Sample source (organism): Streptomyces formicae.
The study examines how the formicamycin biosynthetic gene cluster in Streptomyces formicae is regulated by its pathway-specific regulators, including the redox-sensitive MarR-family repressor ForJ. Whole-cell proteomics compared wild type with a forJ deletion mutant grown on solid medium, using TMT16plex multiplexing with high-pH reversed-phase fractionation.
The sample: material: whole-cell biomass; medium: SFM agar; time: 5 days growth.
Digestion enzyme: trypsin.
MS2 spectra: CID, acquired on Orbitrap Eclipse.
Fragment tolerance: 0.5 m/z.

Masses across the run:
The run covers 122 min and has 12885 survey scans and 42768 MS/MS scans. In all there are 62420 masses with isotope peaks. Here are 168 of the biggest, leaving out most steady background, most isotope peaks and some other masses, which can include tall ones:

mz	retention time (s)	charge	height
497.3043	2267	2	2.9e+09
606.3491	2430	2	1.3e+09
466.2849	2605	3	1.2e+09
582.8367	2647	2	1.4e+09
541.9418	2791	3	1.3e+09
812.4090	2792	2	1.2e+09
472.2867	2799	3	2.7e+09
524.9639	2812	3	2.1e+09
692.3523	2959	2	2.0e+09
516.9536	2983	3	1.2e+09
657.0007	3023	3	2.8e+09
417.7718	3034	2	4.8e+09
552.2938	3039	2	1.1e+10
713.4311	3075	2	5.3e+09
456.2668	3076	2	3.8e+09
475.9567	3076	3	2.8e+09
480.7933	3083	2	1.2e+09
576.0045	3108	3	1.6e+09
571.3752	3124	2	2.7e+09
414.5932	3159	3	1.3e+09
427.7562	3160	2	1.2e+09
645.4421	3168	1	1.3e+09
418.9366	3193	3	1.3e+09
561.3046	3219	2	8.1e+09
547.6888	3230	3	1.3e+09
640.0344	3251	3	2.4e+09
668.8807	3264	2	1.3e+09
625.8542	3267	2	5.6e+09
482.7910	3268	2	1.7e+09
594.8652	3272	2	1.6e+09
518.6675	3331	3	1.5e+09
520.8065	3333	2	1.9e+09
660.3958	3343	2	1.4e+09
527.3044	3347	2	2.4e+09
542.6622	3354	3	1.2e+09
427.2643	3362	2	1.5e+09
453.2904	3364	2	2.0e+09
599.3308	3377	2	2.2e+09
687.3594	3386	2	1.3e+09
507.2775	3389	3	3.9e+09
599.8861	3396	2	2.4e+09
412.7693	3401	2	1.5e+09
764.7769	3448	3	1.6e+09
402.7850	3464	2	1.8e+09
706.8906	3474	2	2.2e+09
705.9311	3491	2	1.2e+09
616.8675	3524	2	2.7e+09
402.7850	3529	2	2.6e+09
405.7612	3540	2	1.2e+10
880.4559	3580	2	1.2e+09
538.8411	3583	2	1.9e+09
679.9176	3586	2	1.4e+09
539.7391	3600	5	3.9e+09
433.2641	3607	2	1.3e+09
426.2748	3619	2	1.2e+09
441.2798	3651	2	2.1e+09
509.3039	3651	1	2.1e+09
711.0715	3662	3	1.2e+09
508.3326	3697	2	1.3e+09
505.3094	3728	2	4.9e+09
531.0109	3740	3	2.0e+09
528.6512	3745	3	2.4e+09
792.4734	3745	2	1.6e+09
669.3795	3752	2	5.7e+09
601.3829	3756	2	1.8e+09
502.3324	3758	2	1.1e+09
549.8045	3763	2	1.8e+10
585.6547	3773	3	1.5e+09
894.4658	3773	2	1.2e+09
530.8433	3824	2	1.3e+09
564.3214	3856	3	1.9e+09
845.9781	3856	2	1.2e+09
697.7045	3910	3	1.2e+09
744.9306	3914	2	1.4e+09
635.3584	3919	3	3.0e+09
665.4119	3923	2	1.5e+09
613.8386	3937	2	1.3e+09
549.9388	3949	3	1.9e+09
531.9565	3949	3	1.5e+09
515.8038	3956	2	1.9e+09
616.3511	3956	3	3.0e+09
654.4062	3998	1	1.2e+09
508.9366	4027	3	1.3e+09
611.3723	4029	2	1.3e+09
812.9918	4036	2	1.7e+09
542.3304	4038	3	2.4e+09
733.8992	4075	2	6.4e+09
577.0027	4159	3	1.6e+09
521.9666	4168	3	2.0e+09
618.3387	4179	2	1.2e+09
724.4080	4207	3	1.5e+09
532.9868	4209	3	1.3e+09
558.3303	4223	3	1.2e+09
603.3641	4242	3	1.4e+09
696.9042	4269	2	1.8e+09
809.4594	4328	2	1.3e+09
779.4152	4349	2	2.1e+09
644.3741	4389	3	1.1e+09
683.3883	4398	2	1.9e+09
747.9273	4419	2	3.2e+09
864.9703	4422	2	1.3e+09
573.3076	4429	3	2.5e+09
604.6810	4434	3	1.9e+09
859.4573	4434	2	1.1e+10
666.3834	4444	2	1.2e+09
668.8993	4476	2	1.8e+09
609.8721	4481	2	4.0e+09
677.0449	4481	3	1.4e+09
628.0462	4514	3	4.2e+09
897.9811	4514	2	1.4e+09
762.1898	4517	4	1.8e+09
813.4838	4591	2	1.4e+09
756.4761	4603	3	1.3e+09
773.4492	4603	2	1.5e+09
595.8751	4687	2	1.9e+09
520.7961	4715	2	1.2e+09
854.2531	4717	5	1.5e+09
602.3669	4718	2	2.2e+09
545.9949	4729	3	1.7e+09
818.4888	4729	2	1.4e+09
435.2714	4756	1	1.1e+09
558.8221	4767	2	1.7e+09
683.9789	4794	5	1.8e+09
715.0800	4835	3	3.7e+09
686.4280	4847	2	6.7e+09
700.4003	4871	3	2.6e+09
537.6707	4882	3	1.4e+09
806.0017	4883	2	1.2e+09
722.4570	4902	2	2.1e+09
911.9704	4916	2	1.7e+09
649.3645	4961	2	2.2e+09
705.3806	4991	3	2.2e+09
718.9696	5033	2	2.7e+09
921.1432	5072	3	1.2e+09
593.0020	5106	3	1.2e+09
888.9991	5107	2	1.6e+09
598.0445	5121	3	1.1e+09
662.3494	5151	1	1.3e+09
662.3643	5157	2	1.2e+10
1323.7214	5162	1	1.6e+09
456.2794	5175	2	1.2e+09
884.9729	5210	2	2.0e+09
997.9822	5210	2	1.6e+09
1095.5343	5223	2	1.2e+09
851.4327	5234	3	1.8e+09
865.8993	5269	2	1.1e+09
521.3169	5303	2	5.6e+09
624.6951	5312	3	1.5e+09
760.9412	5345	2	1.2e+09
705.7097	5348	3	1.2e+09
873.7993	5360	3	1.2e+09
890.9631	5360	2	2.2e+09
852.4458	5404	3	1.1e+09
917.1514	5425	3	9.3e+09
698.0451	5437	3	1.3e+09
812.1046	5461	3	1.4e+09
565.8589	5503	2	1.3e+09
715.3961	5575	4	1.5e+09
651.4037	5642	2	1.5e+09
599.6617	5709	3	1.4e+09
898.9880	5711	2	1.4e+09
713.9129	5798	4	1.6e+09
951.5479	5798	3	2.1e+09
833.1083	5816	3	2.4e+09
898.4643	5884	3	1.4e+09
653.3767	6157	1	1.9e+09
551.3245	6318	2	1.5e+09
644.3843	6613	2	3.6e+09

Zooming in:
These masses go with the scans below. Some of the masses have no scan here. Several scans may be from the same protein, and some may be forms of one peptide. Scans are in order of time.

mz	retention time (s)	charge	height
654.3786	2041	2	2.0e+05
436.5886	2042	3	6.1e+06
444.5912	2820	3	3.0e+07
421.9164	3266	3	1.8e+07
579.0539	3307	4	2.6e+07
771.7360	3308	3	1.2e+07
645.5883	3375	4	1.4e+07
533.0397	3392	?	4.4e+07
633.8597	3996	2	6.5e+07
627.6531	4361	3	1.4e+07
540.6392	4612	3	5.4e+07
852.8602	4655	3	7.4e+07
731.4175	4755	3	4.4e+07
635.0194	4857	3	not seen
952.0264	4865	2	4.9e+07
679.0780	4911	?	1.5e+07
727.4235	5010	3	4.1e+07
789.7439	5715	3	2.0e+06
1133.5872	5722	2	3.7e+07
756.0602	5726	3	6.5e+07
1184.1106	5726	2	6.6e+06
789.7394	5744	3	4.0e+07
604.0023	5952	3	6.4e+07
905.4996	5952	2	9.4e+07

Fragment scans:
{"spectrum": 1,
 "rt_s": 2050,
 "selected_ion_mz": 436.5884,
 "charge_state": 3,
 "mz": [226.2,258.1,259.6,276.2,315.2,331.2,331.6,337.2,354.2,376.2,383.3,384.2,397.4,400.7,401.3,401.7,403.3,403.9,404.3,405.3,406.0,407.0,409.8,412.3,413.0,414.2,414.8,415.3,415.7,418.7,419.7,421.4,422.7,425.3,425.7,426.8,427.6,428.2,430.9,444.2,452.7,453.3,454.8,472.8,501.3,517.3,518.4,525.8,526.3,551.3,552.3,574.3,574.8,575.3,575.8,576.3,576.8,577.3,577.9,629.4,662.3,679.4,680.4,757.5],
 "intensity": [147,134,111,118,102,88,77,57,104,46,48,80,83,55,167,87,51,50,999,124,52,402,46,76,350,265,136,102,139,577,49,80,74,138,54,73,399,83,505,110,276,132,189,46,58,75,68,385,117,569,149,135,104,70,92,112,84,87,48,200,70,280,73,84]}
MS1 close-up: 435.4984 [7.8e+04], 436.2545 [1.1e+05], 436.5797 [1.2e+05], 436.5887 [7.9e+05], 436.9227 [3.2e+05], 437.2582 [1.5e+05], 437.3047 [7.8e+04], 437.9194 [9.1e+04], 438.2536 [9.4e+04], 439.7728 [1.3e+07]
Top candidate: (+304.21)-VPQQHRPAA [99%]
Peak assignments:
  258.1 y3
  276.2 y5²⁺
  376.2 a1
  404.3 b1 or y7²⁺
  407.0 b8³⁺
  430.9 precursor-H2O³⁺
  452.7 y8²⁺
  501.3 b2
  525.8 b6²⁺
  551.3 y5
  552.3 y5 isotope
  574.3 b7²⁺
  629.4 b3
  679.4 y6
  680.4 y6 isotope
  757.5 b4

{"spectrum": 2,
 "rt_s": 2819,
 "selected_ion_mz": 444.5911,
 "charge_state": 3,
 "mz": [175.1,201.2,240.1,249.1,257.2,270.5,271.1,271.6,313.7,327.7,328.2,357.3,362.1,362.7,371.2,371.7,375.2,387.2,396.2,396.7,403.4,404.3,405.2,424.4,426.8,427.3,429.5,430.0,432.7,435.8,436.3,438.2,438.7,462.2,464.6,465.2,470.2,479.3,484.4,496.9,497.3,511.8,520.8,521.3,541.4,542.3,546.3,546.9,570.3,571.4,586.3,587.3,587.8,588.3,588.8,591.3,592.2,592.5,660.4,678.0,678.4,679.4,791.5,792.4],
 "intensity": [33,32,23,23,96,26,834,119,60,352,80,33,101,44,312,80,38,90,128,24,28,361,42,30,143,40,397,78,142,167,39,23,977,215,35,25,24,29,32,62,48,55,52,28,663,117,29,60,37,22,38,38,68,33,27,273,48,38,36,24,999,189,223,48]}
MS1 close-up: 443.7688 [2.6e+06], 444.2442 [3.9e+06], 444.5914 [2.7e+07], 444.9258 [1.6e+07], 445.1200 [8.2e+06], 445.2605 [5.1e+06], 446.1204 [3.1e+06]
Top candidate: (+304.21)-VHLSESTVR [99%]
Peak assignments:
  175.1 y1
  257.2 y2-NH3
  271.1 b2²⁺
  327.7 b3²⁺
  357.3 y3-H2O
  362.1 b4-H2O²⁺
  371.2 b4²⁺
  375.2 y3
  387.2 y7-H2O²⁺
  396.2 y7²⁺
  404.3 b1
  405.2 b1 isotope
  426.8 b5-H2O²⁺
  435.8 b5²⁺
  438.7 precursor-H2O³⁺
  462.2 y4
  479.3 b6²⁺
  541.4 b2
  542.3 b2 isotope
  591.3 y5
  592.2 y5 isotope
  678.4 y6
  679.4 y6 isotope
  791.5 y7
  792.4 y7 isotope

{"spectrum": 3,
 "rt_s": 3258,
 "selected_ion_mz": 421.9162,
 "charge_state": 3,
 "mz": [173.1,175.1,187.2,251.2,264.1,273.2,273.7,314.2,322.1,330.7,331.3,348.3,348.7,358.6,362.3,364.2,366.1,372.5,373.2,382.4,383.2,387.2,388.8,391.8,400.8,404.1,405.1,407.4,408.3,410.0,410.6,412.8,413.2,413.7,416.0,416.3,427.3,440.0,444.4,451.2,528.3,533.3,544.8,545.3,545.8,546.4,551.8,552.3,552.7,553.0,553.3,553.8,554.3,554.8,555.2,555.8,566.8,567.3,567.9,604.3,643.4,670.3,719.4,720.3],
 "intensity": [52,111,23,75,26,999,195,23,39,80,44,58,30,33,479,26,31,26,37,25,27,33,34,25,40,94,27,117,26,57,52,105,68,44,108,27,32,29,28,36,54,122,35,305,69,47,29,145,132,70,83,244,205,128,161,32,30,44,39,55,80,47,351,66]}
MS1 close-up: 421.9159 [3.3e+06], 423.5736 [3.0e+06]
Top candidate: (+304.21)-DLADTLRR [95%]
Peak assignments:
  175.1 y1
  273.2 y4²⁺
  314.2 y2-NH3
  330.7 y5²⁺
  331.3 y2
  416.0 precursor-H2O³⁺
  427.3 y3-NH3
  533.3 b2
  545.3 y4 or b7²⁺
  604.3 b3
  719.4 b4
  720.3 b4 isotope

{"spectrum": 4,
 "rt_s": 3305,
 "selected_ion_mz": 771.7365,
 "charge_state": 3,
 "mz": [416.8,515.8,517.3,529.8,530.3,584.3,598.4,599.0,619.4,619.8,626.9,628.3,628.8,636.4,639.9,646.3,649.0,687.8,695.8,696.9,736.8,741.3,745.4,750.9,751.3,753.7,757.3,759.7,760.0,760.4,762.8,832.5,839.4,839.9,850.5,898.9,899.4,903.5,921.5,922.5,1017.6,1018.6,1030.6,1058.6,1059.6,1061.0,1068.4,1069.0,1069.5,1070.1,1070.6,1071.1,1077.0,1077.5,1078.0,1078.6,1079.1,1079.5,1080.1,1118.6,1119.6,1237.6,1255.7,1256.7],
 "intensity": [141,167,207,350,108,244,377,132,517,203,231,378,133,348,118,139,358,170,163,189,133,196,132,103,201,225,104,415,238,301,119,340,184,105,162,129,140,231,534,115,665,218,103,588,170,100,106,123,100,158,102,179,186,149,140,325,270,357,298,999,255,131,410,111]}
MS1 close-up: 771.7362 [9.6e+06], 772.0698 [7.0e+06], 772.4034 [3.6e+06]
Top candidate: (+304.21)-MAELTAHHTGQSVEQITR [99%]
Peak assignments:
  517.3 y4
  529.8 b7²⁺
  598.4 b8²⁺
  628.3 y11²⁺
  636.4 b3
  639.9 b9-H2O²⁺
  646.3 y5
  649.0 b9²⁺
  696.9 y12²⁺
  741.3 b11²⁺
  745.4 y6
  832.5 y7
  839.4 y15²⁺
  850.5 b5
  898.9 b14²⁺
  903.5 b6-H2O
  921.5 b6
  922.5 b6 isotope
  1017.6 y9
  1018.6 y9 isotope
  1058.6 b7
  1059.6 b7 isotope
  1070.1 b17²⁺
  1118.6 y10
  1119.6 y10 isotope
  1255.7 y11
  1256.7 y11 isotope

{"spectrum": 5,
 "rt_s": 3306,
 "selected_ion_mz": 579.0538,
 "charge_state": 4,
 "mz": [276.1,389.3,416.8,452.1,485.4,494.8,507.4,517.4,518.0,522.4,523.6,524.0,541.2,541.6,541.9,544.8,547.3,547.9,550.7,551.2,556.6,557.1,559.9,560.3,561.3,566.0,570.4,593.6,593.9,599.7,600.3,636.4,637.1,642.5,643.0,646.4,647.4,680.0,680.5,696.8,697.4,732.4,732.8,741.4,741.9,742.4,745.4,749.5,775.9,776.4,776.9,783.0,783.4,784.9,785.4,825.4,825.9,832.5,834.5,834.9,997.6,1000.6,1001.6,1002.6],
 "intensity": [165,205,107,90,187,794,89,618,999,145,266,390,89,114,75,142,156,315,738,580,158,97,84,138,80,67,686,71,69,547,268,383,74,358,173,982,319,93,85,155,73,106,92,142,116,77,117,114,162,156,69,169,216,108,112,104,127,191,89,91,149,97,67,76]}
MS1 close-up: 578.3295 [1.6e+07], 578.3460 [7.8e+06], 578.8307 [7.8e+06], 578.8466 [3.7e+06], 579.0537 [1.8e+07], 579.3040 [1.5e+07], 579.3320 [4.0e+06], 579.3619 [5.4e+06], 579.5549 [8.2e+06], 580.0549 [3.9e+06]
The same neutral mass as scan 4, in a different charge state and at about the same time. Recurring here: that scan's b3, b11²⁺, y4, y5, y6, y7 and y12²⁺.
Top candidate: (+304.21)-MAELTAHHTGQSVEQITR [99%]
Peak assignments:
  276.1 y2
  389.3 y3
  494.8 b11³⁺
  507.4 b2
  517.4 y4
  524.0 b12³⁺
  559.9 y10²⁺
  599.7 b14³⁺
  636.4 b3
  642.5 b15³⁺
  646.4 y5
  647.4 y5 isotope
  696.8 y12²⁺
  732.4 y13²⁺ or b11-H2O²⁺
  741.4 b11²⁺
  745.4 y6
  749.5 b4
  783.0 y14²⁺
  784.9 b12²⁺
  832.5 y7
  834.5 b13²⁺
  1000.6 y9-NH3
  1001.6 y9-NH3 isotope

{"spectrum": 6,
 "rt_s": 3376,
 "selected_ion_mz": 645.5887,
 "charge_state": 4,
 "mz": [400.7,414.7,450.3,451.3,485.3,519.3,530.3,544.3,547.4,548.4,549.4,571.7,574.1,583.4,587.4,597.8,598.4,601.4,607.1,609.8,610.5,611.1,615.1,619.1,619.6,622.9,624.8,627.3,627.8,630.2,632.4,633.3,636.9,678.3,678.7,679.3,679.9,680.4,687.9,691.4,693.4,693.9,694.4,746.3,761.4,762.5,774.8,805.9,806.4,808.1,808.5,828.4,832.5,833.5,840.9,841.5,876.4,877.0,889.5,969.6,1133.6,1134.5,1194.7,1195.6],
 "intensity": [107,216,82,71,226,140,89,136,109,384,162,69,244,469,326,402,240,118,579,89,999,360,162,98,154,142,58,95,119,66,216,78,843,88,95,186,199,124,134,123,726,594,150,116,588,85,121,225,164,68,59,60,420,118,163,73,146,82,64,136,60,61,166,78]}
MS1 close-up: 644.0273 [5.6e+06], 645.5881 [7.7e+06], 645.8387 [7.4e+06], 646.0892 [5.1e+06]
Top candidate: (+304.21)-IESGHAC(+57.02)NVIPQHAELSGTVR [99%]
Peak assignments:
  414.7 b5²⁺
  450.3 b6²⁺
  485.3 y9²⁺
  519.3 y5
  547.4 b2
  583.4 b13³⁺
  587.4 b8²⁺
  597.8 y11²⁺
  607.1 b14³⁺
  632.4 y6
  633.3 y6 isotope
  636.9 b9²⁺
  687.9 b16³⁺
  691.4 b4
  693.4 b10²⁺
  761.4 y7
  762.5 y7 isotope
  805.9 b12²⁺
  828.4 b5
  832.5 y8
  833.5 y8 isotope
  840.9 y15²⁺
  876.4 y16²⁺
  969.6 y9
  1194.7 y11
  1195.6 y11 isotope

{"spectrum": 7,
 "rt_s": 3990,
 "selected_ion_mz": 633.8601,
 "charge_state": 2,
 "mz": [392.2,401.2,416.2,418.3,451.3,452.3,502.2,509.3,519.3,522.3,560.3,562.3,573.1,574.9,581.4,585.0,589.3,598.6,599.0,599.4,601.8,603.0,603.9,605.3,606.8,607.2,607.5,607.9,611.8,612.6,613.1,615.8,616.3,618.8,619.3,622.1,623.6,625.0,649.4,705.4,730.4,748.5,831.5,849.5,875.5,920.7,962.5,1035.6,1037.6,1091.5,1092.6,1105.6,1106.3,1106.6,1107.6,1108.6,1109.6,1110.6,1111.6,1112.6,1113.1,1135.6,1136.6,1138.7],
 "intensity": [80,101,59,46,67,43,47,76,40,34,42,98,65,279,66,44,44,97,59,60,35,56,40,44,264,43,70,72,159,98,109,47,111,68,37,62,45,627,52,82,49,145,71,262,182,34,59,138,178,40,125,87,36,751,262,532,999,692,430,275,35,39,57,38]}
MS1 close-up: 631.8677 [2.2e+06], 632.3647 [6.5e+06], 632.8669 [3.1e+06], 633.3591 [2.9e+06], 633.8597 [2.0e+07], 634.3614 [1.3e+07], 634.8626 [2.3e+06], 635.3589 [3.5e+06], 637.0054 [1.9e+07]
Top candidate: (+304.21)-SGLSVTWGR [99%]
Peak assignments:
  392.2 b1
  418.3 y3
  502.2 y4-NH3
  519.3 y4
  562.3 b3
  625.0 precursor-H2O²⁺
  649.4 b4
  705.4 y6
  730.4 b5-H2O
  748.5 b5
  831.5 b6-H2O
  849.5 b6
  875.5 y8
  1035.6 b7
  1092.6 b8

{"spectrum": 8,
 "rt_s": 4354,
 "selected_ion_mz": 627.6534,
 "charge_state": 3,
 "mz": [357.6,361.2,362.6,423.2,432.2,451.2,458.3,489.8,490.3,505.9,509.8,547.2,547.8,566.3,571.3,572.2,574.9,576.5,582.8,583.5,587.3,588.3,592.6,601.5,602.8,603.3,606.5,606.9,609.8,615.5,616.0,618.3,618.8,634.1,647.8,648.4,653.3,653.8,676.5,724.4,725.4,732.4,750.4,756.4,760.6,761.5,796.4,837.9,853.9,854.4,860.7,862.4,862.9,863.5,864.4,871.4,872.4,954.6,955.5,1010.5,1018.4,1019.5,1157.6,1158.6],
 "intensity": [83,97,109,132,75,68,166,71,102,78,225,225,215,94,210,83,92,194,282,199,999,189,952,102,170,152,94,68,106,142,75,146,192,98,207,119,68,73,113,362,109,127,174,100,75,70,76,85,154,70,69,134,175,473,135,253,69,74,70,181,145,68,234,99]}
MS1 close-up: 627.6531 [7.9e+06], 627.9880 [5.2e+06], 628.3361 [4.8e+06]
Top candidate: (+304.21)-GVDSSLFFHPEGER [99%]
Peak assignments:
  361.2 y3
  432.2 b6²⁺
  490.3 y4
  505.9 b7²⁺
  509.8 y8²⁺
  566.3 y9²⁺
  576.5 b3
  587.3 y5
  588.3 y5 isotope
  609.8 y10²⁺
  647.8 b9²⁺
  653.3 y11²⁺
  724.4 y6
  725.4 y6 isotope
  732.4 b5-H2O
  750.4 b5
  853.9 b13²⁺
  863.5 b6
  864.4 b6 isotope
  871.4 y7
  872.4 y7 isotope
  1010.5 b7
  1018.4 y8
  1019.5 y8 isotope
  1157.6 b8
  1158.6 b8 isotope

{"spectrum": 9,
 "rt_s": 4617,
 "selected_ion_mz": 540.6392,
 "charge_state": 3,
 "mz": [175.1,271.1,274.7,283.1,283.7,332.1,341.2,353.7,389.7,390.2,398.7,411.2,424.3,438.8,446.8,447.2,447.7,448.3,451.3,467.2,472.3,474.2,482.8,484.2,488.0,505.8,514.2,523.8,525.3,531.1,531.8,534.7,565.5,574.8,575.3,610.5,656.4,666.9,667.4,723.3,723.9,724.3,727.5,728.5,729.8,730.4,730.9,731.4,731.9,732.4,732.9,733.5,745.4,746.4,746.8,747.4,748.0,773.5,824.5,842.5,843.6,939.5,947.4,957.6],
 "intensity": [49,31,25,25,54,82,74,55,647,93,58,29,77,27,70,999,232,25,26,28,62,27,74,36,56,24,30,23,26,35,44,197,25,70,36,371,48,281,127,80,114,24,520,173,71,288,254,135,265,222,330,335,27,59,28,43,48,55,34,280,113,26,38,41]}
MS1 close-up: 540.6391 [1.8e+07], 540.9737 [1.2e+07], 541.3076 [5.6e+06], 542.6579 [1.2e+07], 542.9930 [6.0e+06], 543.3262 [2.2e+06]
Top candidate: (+304.21)-SRDDDALAALLR [99%]
Peak assignments:
  175.1 y1
  332.1 b3²⁺
  389.7 b4²⁺
  447.2 b5²⁺
  472.3 y4
  482.8 b6²⁺
  534.7 precursor-H2O³⁺
  574.8 b8²⁺
  610.5 b9²⁺
  656.4 y6
  666.9 b10²⁺
  723.9 b11²⁺
  727.5 y7
  728.5 y7 isotope
  842.5 y8
  843.6 y8 isotope
  957.6 y9

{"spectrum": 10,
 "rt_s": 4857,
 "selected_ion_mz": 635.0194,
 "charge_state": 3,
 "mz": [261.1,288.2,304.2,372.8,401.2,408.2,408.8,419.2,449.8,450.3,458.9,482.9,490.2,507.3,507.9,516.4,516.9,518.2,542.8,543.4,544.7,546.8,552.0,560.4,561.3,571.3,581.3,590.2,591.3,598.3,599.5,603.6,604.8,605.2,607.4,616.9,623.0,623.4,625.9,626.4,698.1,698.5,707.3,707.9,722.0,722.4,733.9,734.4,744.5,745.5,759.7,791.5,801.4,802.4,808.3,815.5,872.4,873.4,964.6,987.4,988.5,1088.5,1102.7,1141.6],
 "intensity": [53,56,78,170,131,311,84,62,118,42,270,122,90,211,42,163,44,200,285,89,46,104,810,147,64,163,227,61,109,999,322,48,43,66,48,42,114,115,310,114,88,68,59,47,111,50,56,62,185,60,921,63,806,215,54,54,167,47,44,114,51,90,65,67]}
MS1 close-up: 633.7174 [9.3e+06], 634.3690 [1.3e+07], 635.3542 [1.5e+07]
Top candidate: (+304.21)-LAAALATDAPLTADER [99%]
Peak assignments:
  304.2 y2
  372.8 b5²⁺
  401.2 y3-H2O or y7²⁺
  408.2 b6²⁺
  419.2 y3
  458.9 b7²⁺
  490.2 y4
  507.3 b8-H2O²⁺
  516.4 b8²⁺
  542.8 b9-H2O²⁺
  544.7 y10²⁺
  552.0 b9²⁺
  560.4 b3
  561.3 b3 isotope
  571.3 y11-H2O²⁺
  591.3 y5
  698.5 b12-H2O²⁺
  733.9 b13-H2O²⁺
  744.5 b5
  745.5 b5 isotope
  791.5 b14-H2O²⁺
  801.4 y7
  802.4 y7 isotope
  815.5 b6
  872.4 y8
  873.4 y8 isotope
  987.4 y9
  988.5 y9 isotope
  1088.5 y10
  1102.7 b9
  1141.6 y11-H2O

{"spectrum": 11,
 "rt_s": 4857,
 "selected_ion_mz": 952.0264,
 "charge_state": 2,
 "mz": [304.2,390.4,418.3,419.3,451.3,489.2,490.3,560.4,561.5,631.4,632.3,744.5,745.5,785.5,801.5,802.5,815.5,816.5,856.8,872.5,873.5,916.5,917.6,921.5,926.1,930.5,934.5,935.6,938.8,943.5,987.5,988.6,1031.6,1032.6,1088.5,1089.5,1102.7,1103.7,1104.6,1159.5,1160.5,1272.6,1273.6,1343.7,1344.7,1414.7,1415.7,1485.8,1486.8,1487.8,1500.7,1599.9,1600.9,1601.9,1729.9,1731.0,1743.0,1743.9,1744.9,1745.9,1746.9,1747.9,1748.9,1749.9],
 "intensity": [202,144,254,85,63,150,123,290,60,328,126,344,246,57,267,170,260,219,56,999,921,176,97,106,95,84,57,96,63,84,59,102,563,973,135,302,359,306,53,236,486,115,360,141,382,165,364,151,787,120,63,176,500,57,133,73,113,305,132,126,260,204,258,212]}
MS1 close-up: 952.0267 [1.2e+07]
Same neutral mass as scan 10, in a different charge state and at about the same time. Shared peaks include scan 10's b5, b6, b9, y2, y7, y8, y9 and y10.
Top candidate: (+304.21)-LAAALATDAPLTADER [99%]
Peak assignments:
  304.2 y2
  390.4 a1
  418.3 b1
  489.2 b2
  560.4 b3
  561.5 b3 isotope
  631.4 b4
  632.3 b4 isotope
  744.5 b5
  801.5 y7
  802.5 y7 isotope
  815.5 b6
  872.5 y8
  916.5 b7
  917.6 b7 isotope
  987.5 y9
  1031.6 b8
  1088.5 y10
  1102.7 b9
  1103.7 b9 isotope
  1159.5 y11
  1272.6 y12
  1343.7 y13
  1414.7 y14
  1485.8 y15
  1599.9 b14

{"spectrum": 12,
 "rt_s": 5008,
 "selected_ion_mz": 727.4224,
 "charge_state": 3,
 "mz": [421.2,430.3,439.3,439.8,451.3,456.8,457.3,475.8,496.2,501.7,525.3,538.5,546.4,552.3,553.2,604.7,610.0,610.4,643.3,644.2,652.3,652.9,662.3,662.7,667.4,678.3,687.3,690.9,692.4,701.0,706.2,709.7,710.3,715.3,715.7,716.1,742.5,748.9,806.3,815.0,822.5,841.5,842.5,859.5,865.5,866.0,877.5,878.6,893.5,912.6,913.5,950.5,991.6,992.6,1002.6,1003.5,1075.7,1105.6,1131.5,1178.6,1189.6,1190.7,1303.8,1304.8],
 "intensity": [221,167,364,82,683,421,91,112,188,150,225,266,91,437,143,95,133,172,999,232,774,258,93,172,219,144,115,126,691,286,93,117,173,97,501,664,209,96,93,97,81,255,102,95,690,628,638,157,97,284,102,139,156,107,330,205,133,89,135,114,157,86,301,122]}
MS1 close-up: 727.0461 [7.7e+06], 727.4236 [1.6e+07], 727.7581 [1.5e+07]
Top candidate: (+304.21)-AGLPVVAYNNPLDTK(+304.21) [99%]
Peak assignments:
  439.3 y5²⁺
  451.3 y1
  456.8 b7²⁺
  538.5 b8²⁺
  546.4 b3
  552.3 y2
  553.2 y2 isotope
  643.3 b4
  644.2 b4 isotope
  652.3 b10²⁺
  667.4 y3
  701.0 b11²⁺
  742.5 b5
  815.0 b13²⁺
  841.5 b6
  842.5 b6 isotope
  859.5 y5-H2O
  865.5 b14²⁺
  877.5 y5
  878.6 y5 isotope
  912.6 b7
  913.5 b7 isotope
  991.6 y6
  992.6 y6 isotope
  1075.7 b8
  1105.6 y7
  1189.6 b9
  1190.7 b9 isotope
  1303.8 b10
  1304.8 b10 isotope

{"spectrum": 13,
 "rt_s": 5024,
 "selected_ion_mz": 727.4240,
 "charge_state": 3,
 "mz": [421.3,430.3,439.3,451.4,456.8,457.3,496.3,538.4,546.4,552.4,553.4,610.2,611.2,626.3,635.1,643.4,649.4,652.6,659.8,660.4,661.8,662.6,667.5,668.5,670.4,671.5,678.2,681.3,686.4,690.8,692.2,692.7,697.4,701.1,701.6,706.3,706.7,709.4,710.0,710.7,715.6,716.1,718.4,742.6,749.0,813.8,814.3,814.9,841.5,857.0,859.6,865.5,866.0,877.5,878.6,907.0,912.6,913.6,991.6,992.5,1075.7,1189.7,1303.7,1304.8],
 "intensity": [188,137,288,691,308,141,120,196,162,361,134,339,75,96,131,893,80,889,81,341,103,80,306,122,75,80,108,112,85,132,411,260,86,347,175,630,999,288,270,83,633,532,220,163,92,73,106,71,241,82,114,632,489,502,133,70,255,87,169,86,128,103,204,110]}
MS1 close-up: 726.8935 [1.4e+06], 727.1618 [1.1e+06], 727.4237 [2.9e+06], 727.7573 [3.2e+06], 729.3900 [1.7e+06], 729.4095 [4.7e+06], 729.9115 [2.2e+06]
The same precursor as scan 12 and at about the same time. The peaks in common include that scan's b11²⁺, b14²⁺, y1, y2, y3, y5, y5²⁺ and y6.
Top candidate: (+304.21)-AGLPVVAYNNPLDTK(+304.21) [99%]
Peak assignments:
  439.3 y5²⁺
  451.4 y1
  456.8 b7²⁺
  496.3 y6²⁺
  538.4 b8²⁺
  546.4 b3
  552.4 y2
  635.1 y8²⁺
  643.4 b4
  649.4 y3-H2O
  652.6 b10²⁺
  667.5 y3
  668.5 y3 isotope
  670.4 y9²⁺
  692.2 b11-H2O²⁺
  701.1 b11²⁺
  742.6 b5
  841.5 b6
  865.5 b14²⁺
  877.5 y5
  878.6 y5 isotope
  912.6 b7
  913.6 b7 isotope
  991.6 y6
  992.5 y6 isotope
  1075.7 b8
  1189.7 b9
  1303.7 b10
  1304.8 b10 isotope

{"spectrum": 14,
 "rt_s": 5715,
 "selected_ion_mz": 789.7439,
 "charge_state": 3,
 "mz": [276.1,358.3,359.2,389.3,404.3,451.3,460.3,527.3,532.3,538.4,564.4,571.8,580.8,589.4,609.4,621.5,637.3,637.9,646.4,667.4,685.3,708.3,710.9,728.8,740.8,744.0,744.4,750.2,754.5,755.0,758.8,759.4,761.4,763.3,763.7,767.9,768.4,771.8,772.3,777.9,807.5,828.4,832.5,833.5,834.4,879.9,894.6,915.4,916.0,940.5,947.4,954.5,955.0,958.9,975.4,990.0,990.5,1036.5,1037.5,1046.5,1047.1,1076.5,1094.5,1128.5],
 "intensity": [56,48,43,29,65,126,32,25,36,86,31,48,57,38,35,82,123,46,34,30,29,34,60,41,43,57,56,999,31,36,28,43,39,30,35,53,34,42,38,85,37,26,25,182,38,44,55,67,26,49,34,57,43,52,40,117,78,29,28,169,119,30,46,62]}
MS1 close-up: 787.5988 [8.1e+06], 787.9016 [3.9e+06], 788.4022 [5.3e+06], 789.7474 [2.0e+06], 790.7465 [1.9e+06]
Top candidate: (+304.21)-VGAGPFPTELFDADGEALRT [99%]
Peak assignments:
  276.1 y2
  389.3 y3
  404.3 b1
  460.3 y4
  532.3 b3
  637.3 b10²⁺
  646.4 y6
  750.2 b19³⁺
  761.4 y7
  767.9 y14²⁺
  833.5 b6
  834.4 b6 isotope
  947.4 y9
  990.0 b17²⁺
  1046.5 b18²⁺
  1094.5 y10

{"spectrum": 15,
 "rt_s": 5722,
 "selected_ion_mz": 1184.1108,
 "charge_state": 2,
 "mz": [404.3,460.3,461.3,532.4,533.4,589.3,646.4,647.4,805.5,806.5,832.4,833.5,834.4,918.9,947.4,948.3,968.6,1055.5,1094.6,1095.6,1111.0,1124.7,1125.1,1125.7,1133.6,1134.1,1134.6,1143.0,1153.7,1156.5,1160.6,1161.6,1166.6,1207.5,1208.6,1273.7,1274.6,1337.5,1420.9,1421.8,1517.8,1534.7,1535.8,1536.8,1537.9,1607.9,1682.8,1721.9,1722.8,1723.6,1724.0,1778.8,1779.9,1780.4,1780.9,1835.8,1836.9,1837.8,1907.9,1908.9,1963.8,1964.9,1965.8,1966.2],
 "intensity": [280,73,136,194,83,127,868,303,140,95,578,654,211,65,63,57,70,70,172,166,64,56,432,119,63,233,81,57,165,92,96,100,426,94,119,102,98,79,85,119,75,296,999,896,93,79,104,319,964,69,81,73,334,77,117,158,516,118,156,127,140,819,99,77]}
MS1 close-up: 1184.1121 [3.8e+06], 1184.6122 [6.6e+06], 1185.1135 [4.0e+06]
The same neutral mass as scan 14, in a different charge state and at about the same time. The peaks in common include that scan's b1, b3, b6, y4, y6, y9 and y10.
Top candidate: (+304.21)-VGAGPFPTELFDADGEALRT [99%]
Peak assignments:
  404.3 b1
  460.3 y4
  461.3 b2
  532.4 b3
  533.4 b3 isotope
  589.3 y5 or b4
  646.4 y6
  647.4 y6 isotope
  805.5 a6
  832.4 y8
  833.5 b6
  834.4 b6 isotope
  918.9 y17²⁺
  947.4 y9
  1094.6 y10
  1124.7 b19²⁺
  1160.6 b9
  1207.5 y11
  1273.7 b10
  1274.6 b10 isotope
  1420.9 b11
  1534.7 y14
  1535.8 b12
  1536.8 b12 isotope
  1721.9 b14
  1835.8 y17
  1907.9 b16
  1908.9 b16 isotope
  1963.8 y19

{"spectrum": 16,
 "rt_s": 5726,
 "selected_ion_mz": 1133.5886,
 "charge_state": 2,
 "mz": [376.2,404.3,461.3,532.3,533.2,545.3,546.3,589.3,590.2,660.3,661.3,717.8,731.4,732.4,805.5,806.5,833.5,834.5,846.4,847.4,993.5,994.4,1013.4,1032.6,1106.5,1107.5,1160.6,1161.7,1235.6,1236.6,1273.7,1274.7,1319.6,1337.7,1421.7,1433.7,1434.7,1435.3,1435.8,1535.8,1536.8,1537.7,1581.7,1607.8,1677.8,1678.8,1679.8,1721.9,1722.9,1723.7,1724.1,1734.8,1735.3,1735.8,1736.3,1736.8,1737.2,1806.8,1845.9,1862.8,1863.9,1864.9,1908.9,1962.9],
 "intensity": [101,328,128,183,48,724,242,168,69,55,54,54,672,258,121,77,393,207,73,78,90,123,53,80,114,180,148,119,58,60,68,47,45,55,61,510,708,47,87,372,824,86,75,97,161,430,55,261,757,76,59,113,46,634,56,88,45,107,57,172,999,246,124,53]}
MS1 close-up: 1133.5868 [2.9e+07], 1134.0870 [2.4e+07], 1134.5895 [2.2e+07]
Compared with scan 15, the neutral mass is about 101.04 Da lighter. Recurring here: that scan's b1, b2, b3, b6, b9, b10, b12 and b14. Moved by the same mass: that scan's y6 to 545.3 (y5 here), y8 to 731.4 (y7 here), y9 to 846.4 (y8 here), y10 to 993.5 (y9 here), y11 to 1106.5 (y10 here).
Top candidate: (+304.21)-VGAGPFPTELFDADGEALR [99%]
Peak assignments:
  376.2 a1
  404.3 b1
  461.3 b2
  532.3 b3
  533.2 b3 isotope
  545.3 y5
  546.3 y5 isotope
  589.3 b4
  590.2 b4 isotope
  660.3 y6
  731.4 y7
  732.4 y7 isotope
  805.5 a6
  833.5 b6
  834.5 b6 isotope
  846.4 y8
  993.5 y9
  1106.5 y10
  1160.6 b9
  1161.7 b9 isotope
  1235.6 y11
  1273.7 b10
  1274.7 b10 isotope
  1319.6 y12-NH3
  1433.7 y13
  1535.8 b12
  1677.8 y15
  1721.9 b14
  1734.8 y16
  1845.9 y18-NH3
  1862.8 y18

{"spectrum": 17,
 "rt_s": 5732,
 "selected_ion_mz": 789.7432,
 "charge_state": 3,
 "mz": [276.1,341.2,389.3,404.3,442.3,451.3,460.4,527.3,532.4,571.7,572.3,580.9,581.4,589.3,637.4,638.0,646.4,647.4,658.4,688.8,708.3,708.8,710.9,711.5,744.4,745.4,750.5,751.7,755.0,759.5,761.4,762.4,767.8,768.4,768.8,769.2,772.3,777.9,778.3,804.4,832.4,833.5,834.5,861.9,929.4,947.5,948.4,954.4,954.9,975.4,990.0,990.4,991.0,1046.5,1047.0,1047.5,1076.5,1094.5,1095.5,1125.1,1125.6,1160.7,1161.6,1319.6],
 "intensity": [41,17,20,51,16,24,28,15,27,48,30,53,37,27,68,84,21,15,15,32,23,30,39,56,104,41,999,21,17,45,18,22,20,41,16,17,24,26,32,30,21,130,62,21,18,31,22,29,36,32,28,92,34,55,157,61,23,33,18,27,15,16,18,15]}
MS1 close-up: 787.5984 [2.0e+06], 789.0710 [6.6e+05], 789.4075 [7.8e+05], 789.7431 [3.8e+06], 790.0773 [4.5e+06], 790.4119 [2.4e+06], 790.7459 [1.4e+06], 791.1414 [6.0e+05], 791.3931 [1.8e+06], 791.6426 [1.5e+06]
Same neutral mass as scan 15, in a different charge state and at about the same time. The peaks in common include scan 15's b1, b3, b6, y4, y6, y8, y9 and y10.
Top candidate: (+304.21)-VGAGPFPTELFDADGEALRT [99%]
Peak assignments:
  276.1 y2
  404.3 b1
  460.4 y4
  532.4 b3
  637.4 b10²⁺
  646.4 y6
  744.4 y7-NH3
  745.4 y7-NH3 isotope
  750.5 b19³⁺
  832.4 y8
  833.5 b6
  834.5 b6 isotope
  947.5 y9
  948.4 y9 isotope
  990.4 b17²⁺
  1047.0 b18²⁺
  1094.5 y10
  1095.5 y10 isotope

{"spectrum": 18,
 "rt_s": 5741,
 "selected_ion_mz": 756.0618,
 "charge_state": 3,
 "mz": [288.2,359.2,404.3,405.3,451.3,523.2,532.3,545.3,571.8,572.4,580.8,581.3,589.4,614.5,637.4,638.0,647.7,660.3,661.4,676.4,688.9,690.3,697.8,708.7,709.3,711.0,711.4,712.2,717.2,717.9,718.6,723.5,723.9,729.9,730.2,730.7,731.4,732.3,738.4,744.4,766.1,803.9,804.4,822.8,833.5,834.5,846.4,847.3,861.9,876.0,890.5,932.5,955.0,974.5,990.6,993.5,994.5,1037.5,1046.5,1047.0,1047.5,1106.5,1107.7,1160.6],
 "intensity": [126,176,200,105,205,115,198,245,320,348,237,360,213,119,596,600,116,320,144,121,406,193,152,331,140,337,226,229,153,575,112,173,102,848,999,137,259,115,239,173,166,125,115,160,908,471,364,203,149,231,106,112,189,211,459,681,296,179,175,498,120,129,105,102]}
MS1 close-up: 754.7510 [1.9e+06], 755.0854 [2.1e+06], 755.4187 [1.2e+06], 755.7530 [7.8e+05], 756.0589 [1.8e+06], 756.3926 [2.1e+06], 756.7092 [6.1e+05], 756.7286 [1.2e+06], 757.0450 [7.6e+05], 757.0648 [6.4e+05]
The same neutral mass as scan 16, in a different charge state and at about the same time. Recurring here: scan 16's b6, b9, y5, y6, y7, y8, y9 and y10.
Top candidate: (+304.21)-VGAGPFPTELFDADGEALR [99%]
Peak assignments:
  288.2 y2
  359.2 y3
  404.3 b1
  532.3 b3
  545.3 y5
  571.8 b9-H2O²⁺
  581.3 b9²⁺
  589.4 b4
  637.4 b10²⁺
  660.3 y6
  661.4 y6 isotope
  711.0 b11²⁺
  717.2 y13²⁺
  731.4 y7
  732.3 y7 isotope
  803.9 b13²⁺
  833.5 b6
  834.5 b6 isotope
  846.4 y8
  847.3 y8 isotope
  993.5 y9
  994.5 y9 isotope
  1047.0 b18²⁺
  1106.5 y10
  1107.7 y10 isotope
  1160.6 b9

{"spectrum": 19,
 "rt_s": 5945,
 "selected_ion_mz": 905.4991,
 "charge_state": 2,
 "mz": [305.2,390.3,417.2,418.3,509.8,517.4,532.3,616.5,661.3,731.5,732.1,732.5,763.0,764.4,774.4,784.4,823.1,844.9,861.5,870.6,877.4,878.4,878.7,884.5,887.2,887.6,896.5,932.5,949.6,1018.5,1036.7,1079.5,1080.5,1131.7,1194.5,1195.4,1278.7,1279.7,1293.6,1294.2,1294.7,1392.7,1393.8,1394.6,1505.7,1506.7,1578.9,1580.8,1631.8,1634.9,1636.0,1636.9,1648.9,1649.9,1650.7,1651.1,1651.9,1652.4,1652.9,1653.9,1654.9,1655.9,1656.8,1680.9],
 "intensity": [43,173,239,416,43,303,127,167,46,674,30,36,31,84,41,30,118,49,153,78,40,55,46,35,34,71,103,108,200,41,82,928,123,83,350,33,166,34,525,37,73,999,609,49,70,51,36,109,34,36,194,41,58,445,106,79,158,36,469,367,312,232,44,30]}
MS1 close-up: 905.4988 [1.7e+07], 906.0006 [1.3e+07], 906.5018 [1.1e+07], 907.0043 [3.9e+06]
Top candidate: (+304.21)-IVVDFASLEDLER [99%]
Peak assignments:
  390.3 a1
  417.2 y3
  418.3 b1
  517.4 b2
  532.3 y4
  616.5 b3
  661.3 y5
  731.5 b4
  774.4 y6
  861.5 y7
  878.4 b5
  896.5 precursor-H2O²⁺
  932.5 y8
  949.6 b6
  1018.5 b7-H2O
  1036.7 b7
  1079.5 y9
  1080.5 y9 isotope
  1131.7 b8-H2O
  1194.5 y10
  1195.4 y10 isotope
  1278.7 b9
  1279.7 b9 isotope
  1293.6 y11
  1392.7 y12
  1636.0 b12
  1636.9 b12 isotope

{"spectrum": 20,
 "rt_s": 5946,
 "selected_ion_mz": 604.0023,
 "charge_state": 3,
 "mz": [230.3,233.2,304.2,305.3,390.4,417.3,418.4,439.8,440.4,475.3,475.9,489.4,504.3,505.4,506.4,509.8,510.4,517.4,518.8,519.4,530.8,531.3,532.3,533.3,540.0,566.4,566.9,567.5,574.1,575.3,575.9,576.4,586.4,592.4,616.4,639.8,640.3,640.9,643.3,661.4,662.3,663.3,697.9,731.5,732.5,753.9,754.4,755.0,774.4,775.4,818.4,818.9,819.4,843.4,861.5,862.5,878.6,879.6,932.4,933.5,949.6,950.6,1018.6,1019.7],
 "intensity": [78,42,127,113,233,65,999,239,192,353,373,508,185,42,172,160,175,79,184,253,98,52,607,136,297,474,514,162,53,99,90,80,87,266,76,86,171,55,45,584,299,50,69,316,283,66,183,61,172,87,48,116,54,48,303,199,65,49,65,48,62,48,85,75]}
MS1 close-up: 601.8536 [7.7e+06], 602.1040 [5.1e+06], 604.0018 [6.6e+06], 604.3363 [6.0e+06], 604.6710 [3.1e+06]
The same neutral mass as scan 19, in a different charge state and at about the same time. The peaks in common include scan 19's b5, b6, y3, y4, y5, y6, y7 and y8.
Top candidate: (+304.21)-IVVDFASLEDLER [99%]
Peak assignments:
  304.2 y2
  390.4 a1
  417.3 y3
  418.4 b1
  475.3 b6²⁺
  489.4 a2
  509.8 b7-H2O²⁺
  517.4 b2
  518.8 b7²⁺
  531.3 y9-H2O²⁺
  532.3 y4
  533.3 y4 isotope
  566.4 b8-H2O²⁺
  575.3 b8²⁺
  616.4 b3
  640.3 b9²⁺
  643.3 y5-H2O
  661.4 y5
  662.3 y5 isotope
  731.5 b4
  754.4 b11²⁺
  774.4 y6
  775.4 y6 isotope
  818.4 b12²⁺
  843.4 y7-H2O
  861.5 y7
  862.5 y7 isotope
  878.6 b5
  932.4 y8
  933.5 y8 isotope
  949.6 b6
  950.6 b6 isotope
  1018.6 b7-H2O

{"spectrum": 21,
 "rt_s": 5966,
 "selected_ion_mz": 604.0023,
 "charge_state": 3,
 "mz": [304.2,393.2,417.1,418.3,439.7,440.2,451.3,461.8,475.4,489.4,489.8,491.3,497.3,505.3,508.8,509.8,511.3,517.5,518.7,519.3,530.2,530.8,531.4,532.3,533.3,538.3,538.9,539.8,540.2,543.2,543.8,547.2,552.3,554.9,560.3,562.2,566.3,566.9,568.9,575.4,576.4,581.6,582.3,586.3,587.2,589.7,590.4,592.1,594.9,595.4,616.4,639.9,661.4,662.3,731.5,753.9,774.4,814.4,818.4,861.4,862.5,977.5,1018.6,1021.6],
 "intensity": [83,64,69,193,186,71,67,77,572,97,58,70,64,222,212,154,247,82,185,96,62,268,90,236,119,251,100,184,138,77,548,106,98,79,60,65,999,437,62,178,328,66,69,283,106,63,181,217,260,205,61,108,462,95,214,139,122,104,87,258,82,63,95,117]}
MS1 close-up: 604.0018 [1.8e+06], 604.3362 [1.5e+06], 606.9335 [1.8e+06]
Same precursor as scan 20 and at about the same time. Recurring here: that scan's b11²⁺, b12²⁺, y2, y3, y4, y5, y6 and y7.
Top candidate: (+304.21)-IVVDFASLEDLER [99%]
Peak assignments:
  304.2 y2
  417.1 y3
  418.3 b1
  475.4 b6²⁺
  489.4 a2
  517.5 b2
  519.3 b7²⁺
  532.3 y4
  540.2 y9²⁺
  566.3 b8-H2O²⁺
  575.4 b8²⁺
  616.4 b3
  639.9 b9²⁺
  661.4 y5
  662.3 y5 isotope
  731.5 b4
  753.9 b11²⁺
  774.4 y6
  818.4 b12²⁺
  861.4 y7
  862.5 y7 isotope
  1018.6 b7-H2O

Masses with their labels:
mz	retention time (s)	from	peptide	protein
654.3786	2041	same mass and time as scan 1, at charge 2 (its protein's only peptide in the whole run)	(+304.21)-VPQQHRPAA	Uncharacterized protein (A0A291Q3W7) (rests on one peptide)
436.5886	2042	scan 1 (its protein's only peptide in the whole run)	(+304.21)-VPQQHRPAA	Uncharacterized protein (A0A291Q3W7) (rests on one peptide)
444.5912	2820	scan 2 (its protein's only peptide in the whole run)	(+304.21)-VHLSESTVR	Putative two-component system response regulator (A0A291Q762) (rests on one peptide)
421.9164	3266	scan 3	(+304.21)-DLADTLRR	DUF5926 domain-containing protein (A0A291QBA8)
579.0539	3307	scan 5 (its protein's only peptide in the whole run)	(+304.21)-MAELTAHHTGQSVEQITR	clpP (rests on one peptide)
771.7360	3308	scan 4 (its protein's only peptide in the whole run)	(+304.21)-MAELTAHHTGQSVEQITR	clpP (rests on one peptide)
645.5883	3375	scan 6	(+304.21)-IESGHAC(+57.02)NVIPQHAELSGTVR	N-acyl-L-amino acid amidohydrolase (A0A291QEX7)
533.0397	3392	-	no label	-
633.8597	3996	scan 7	(+304.21)-SGLSVTWGR	N-acyl-L-amino acid amidohydrolase (A0A291QEX7)
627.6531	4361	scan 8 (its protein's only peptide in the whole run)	(+304.21)-GVDSSLFFHPEGER	whiB (rests on one peptide)
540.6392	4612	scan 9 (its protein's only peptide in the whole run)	(+304.21)-SRDDDALAALLR	Putative DNA-binding protein (A0A291QAL0) (rests on one peptide)
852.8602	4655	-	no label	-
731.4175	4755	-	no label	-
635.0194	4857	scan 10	(+304.21)-LAAALATDAPLTADER	DUF5926 domain-containing protein (A0A291QBA8)
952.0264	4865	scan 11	(+304.21)-LAAALATDAPLTADER	DUF5926 domain-containing protein (A0A291QBA8)
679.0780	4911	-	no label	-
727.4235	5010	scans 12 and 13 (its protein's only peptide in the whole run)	(+304.21)-AGLPVVAYNNPLDTK(+304.21)	1-pyrroline-4-hydroxy-2-carboxylate deaminase (A0A291QK70) (rests on one peptide)
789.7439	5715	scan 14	(+304.21)-VGAGPFPTELFDADGEALRT	purA
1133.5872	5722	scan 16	(+304.21)-VGAGPFPTELFDADGEALR	purA
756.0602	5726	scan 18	(+304.21)-VGAGPFPTELFDADGEALR	purA
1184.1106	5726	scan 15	(+304.21)-VGAGPFPTELFDADGEALRT	purA
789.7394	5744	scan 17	(+304.21)-VGAGPFPTELFDADGEALRT	purA
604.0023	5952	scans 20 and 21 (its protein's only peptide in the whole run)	(+304.21)-IVVDFASLEDLER	Chromosome (Plasmid) partitioning protein ParB (A0A291QC70) (rests on one peptide)
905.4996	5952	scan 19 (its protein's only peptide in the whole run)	(+304.21)-IVVDFASLEDLER	Chromosome (Plasmid) partitioning protein ParB (A0A291QC70) (rests on one peptide)

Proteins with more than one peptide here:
- Scans 3, 10 and 11: 2 peptides of DUF5926 domain-containing protein (KY5_3971, A0A291QBA8). These scans cover residues 130-137 and 293-308 of its 322 residues.
- Scans 6 and 7: 2 peptides of N-acyl-L-amino acid amidohydrolase (KY5_5016, A0A291QEX7). These scans cover residues 250-279 of its 411 residues.
- Scans 14, 15, 16, 17 and 18: 2 peptides of Adenylosuccinate synthetase (purA, A0A291QCP7). These scans cover residues 272-291 of its 427 residues.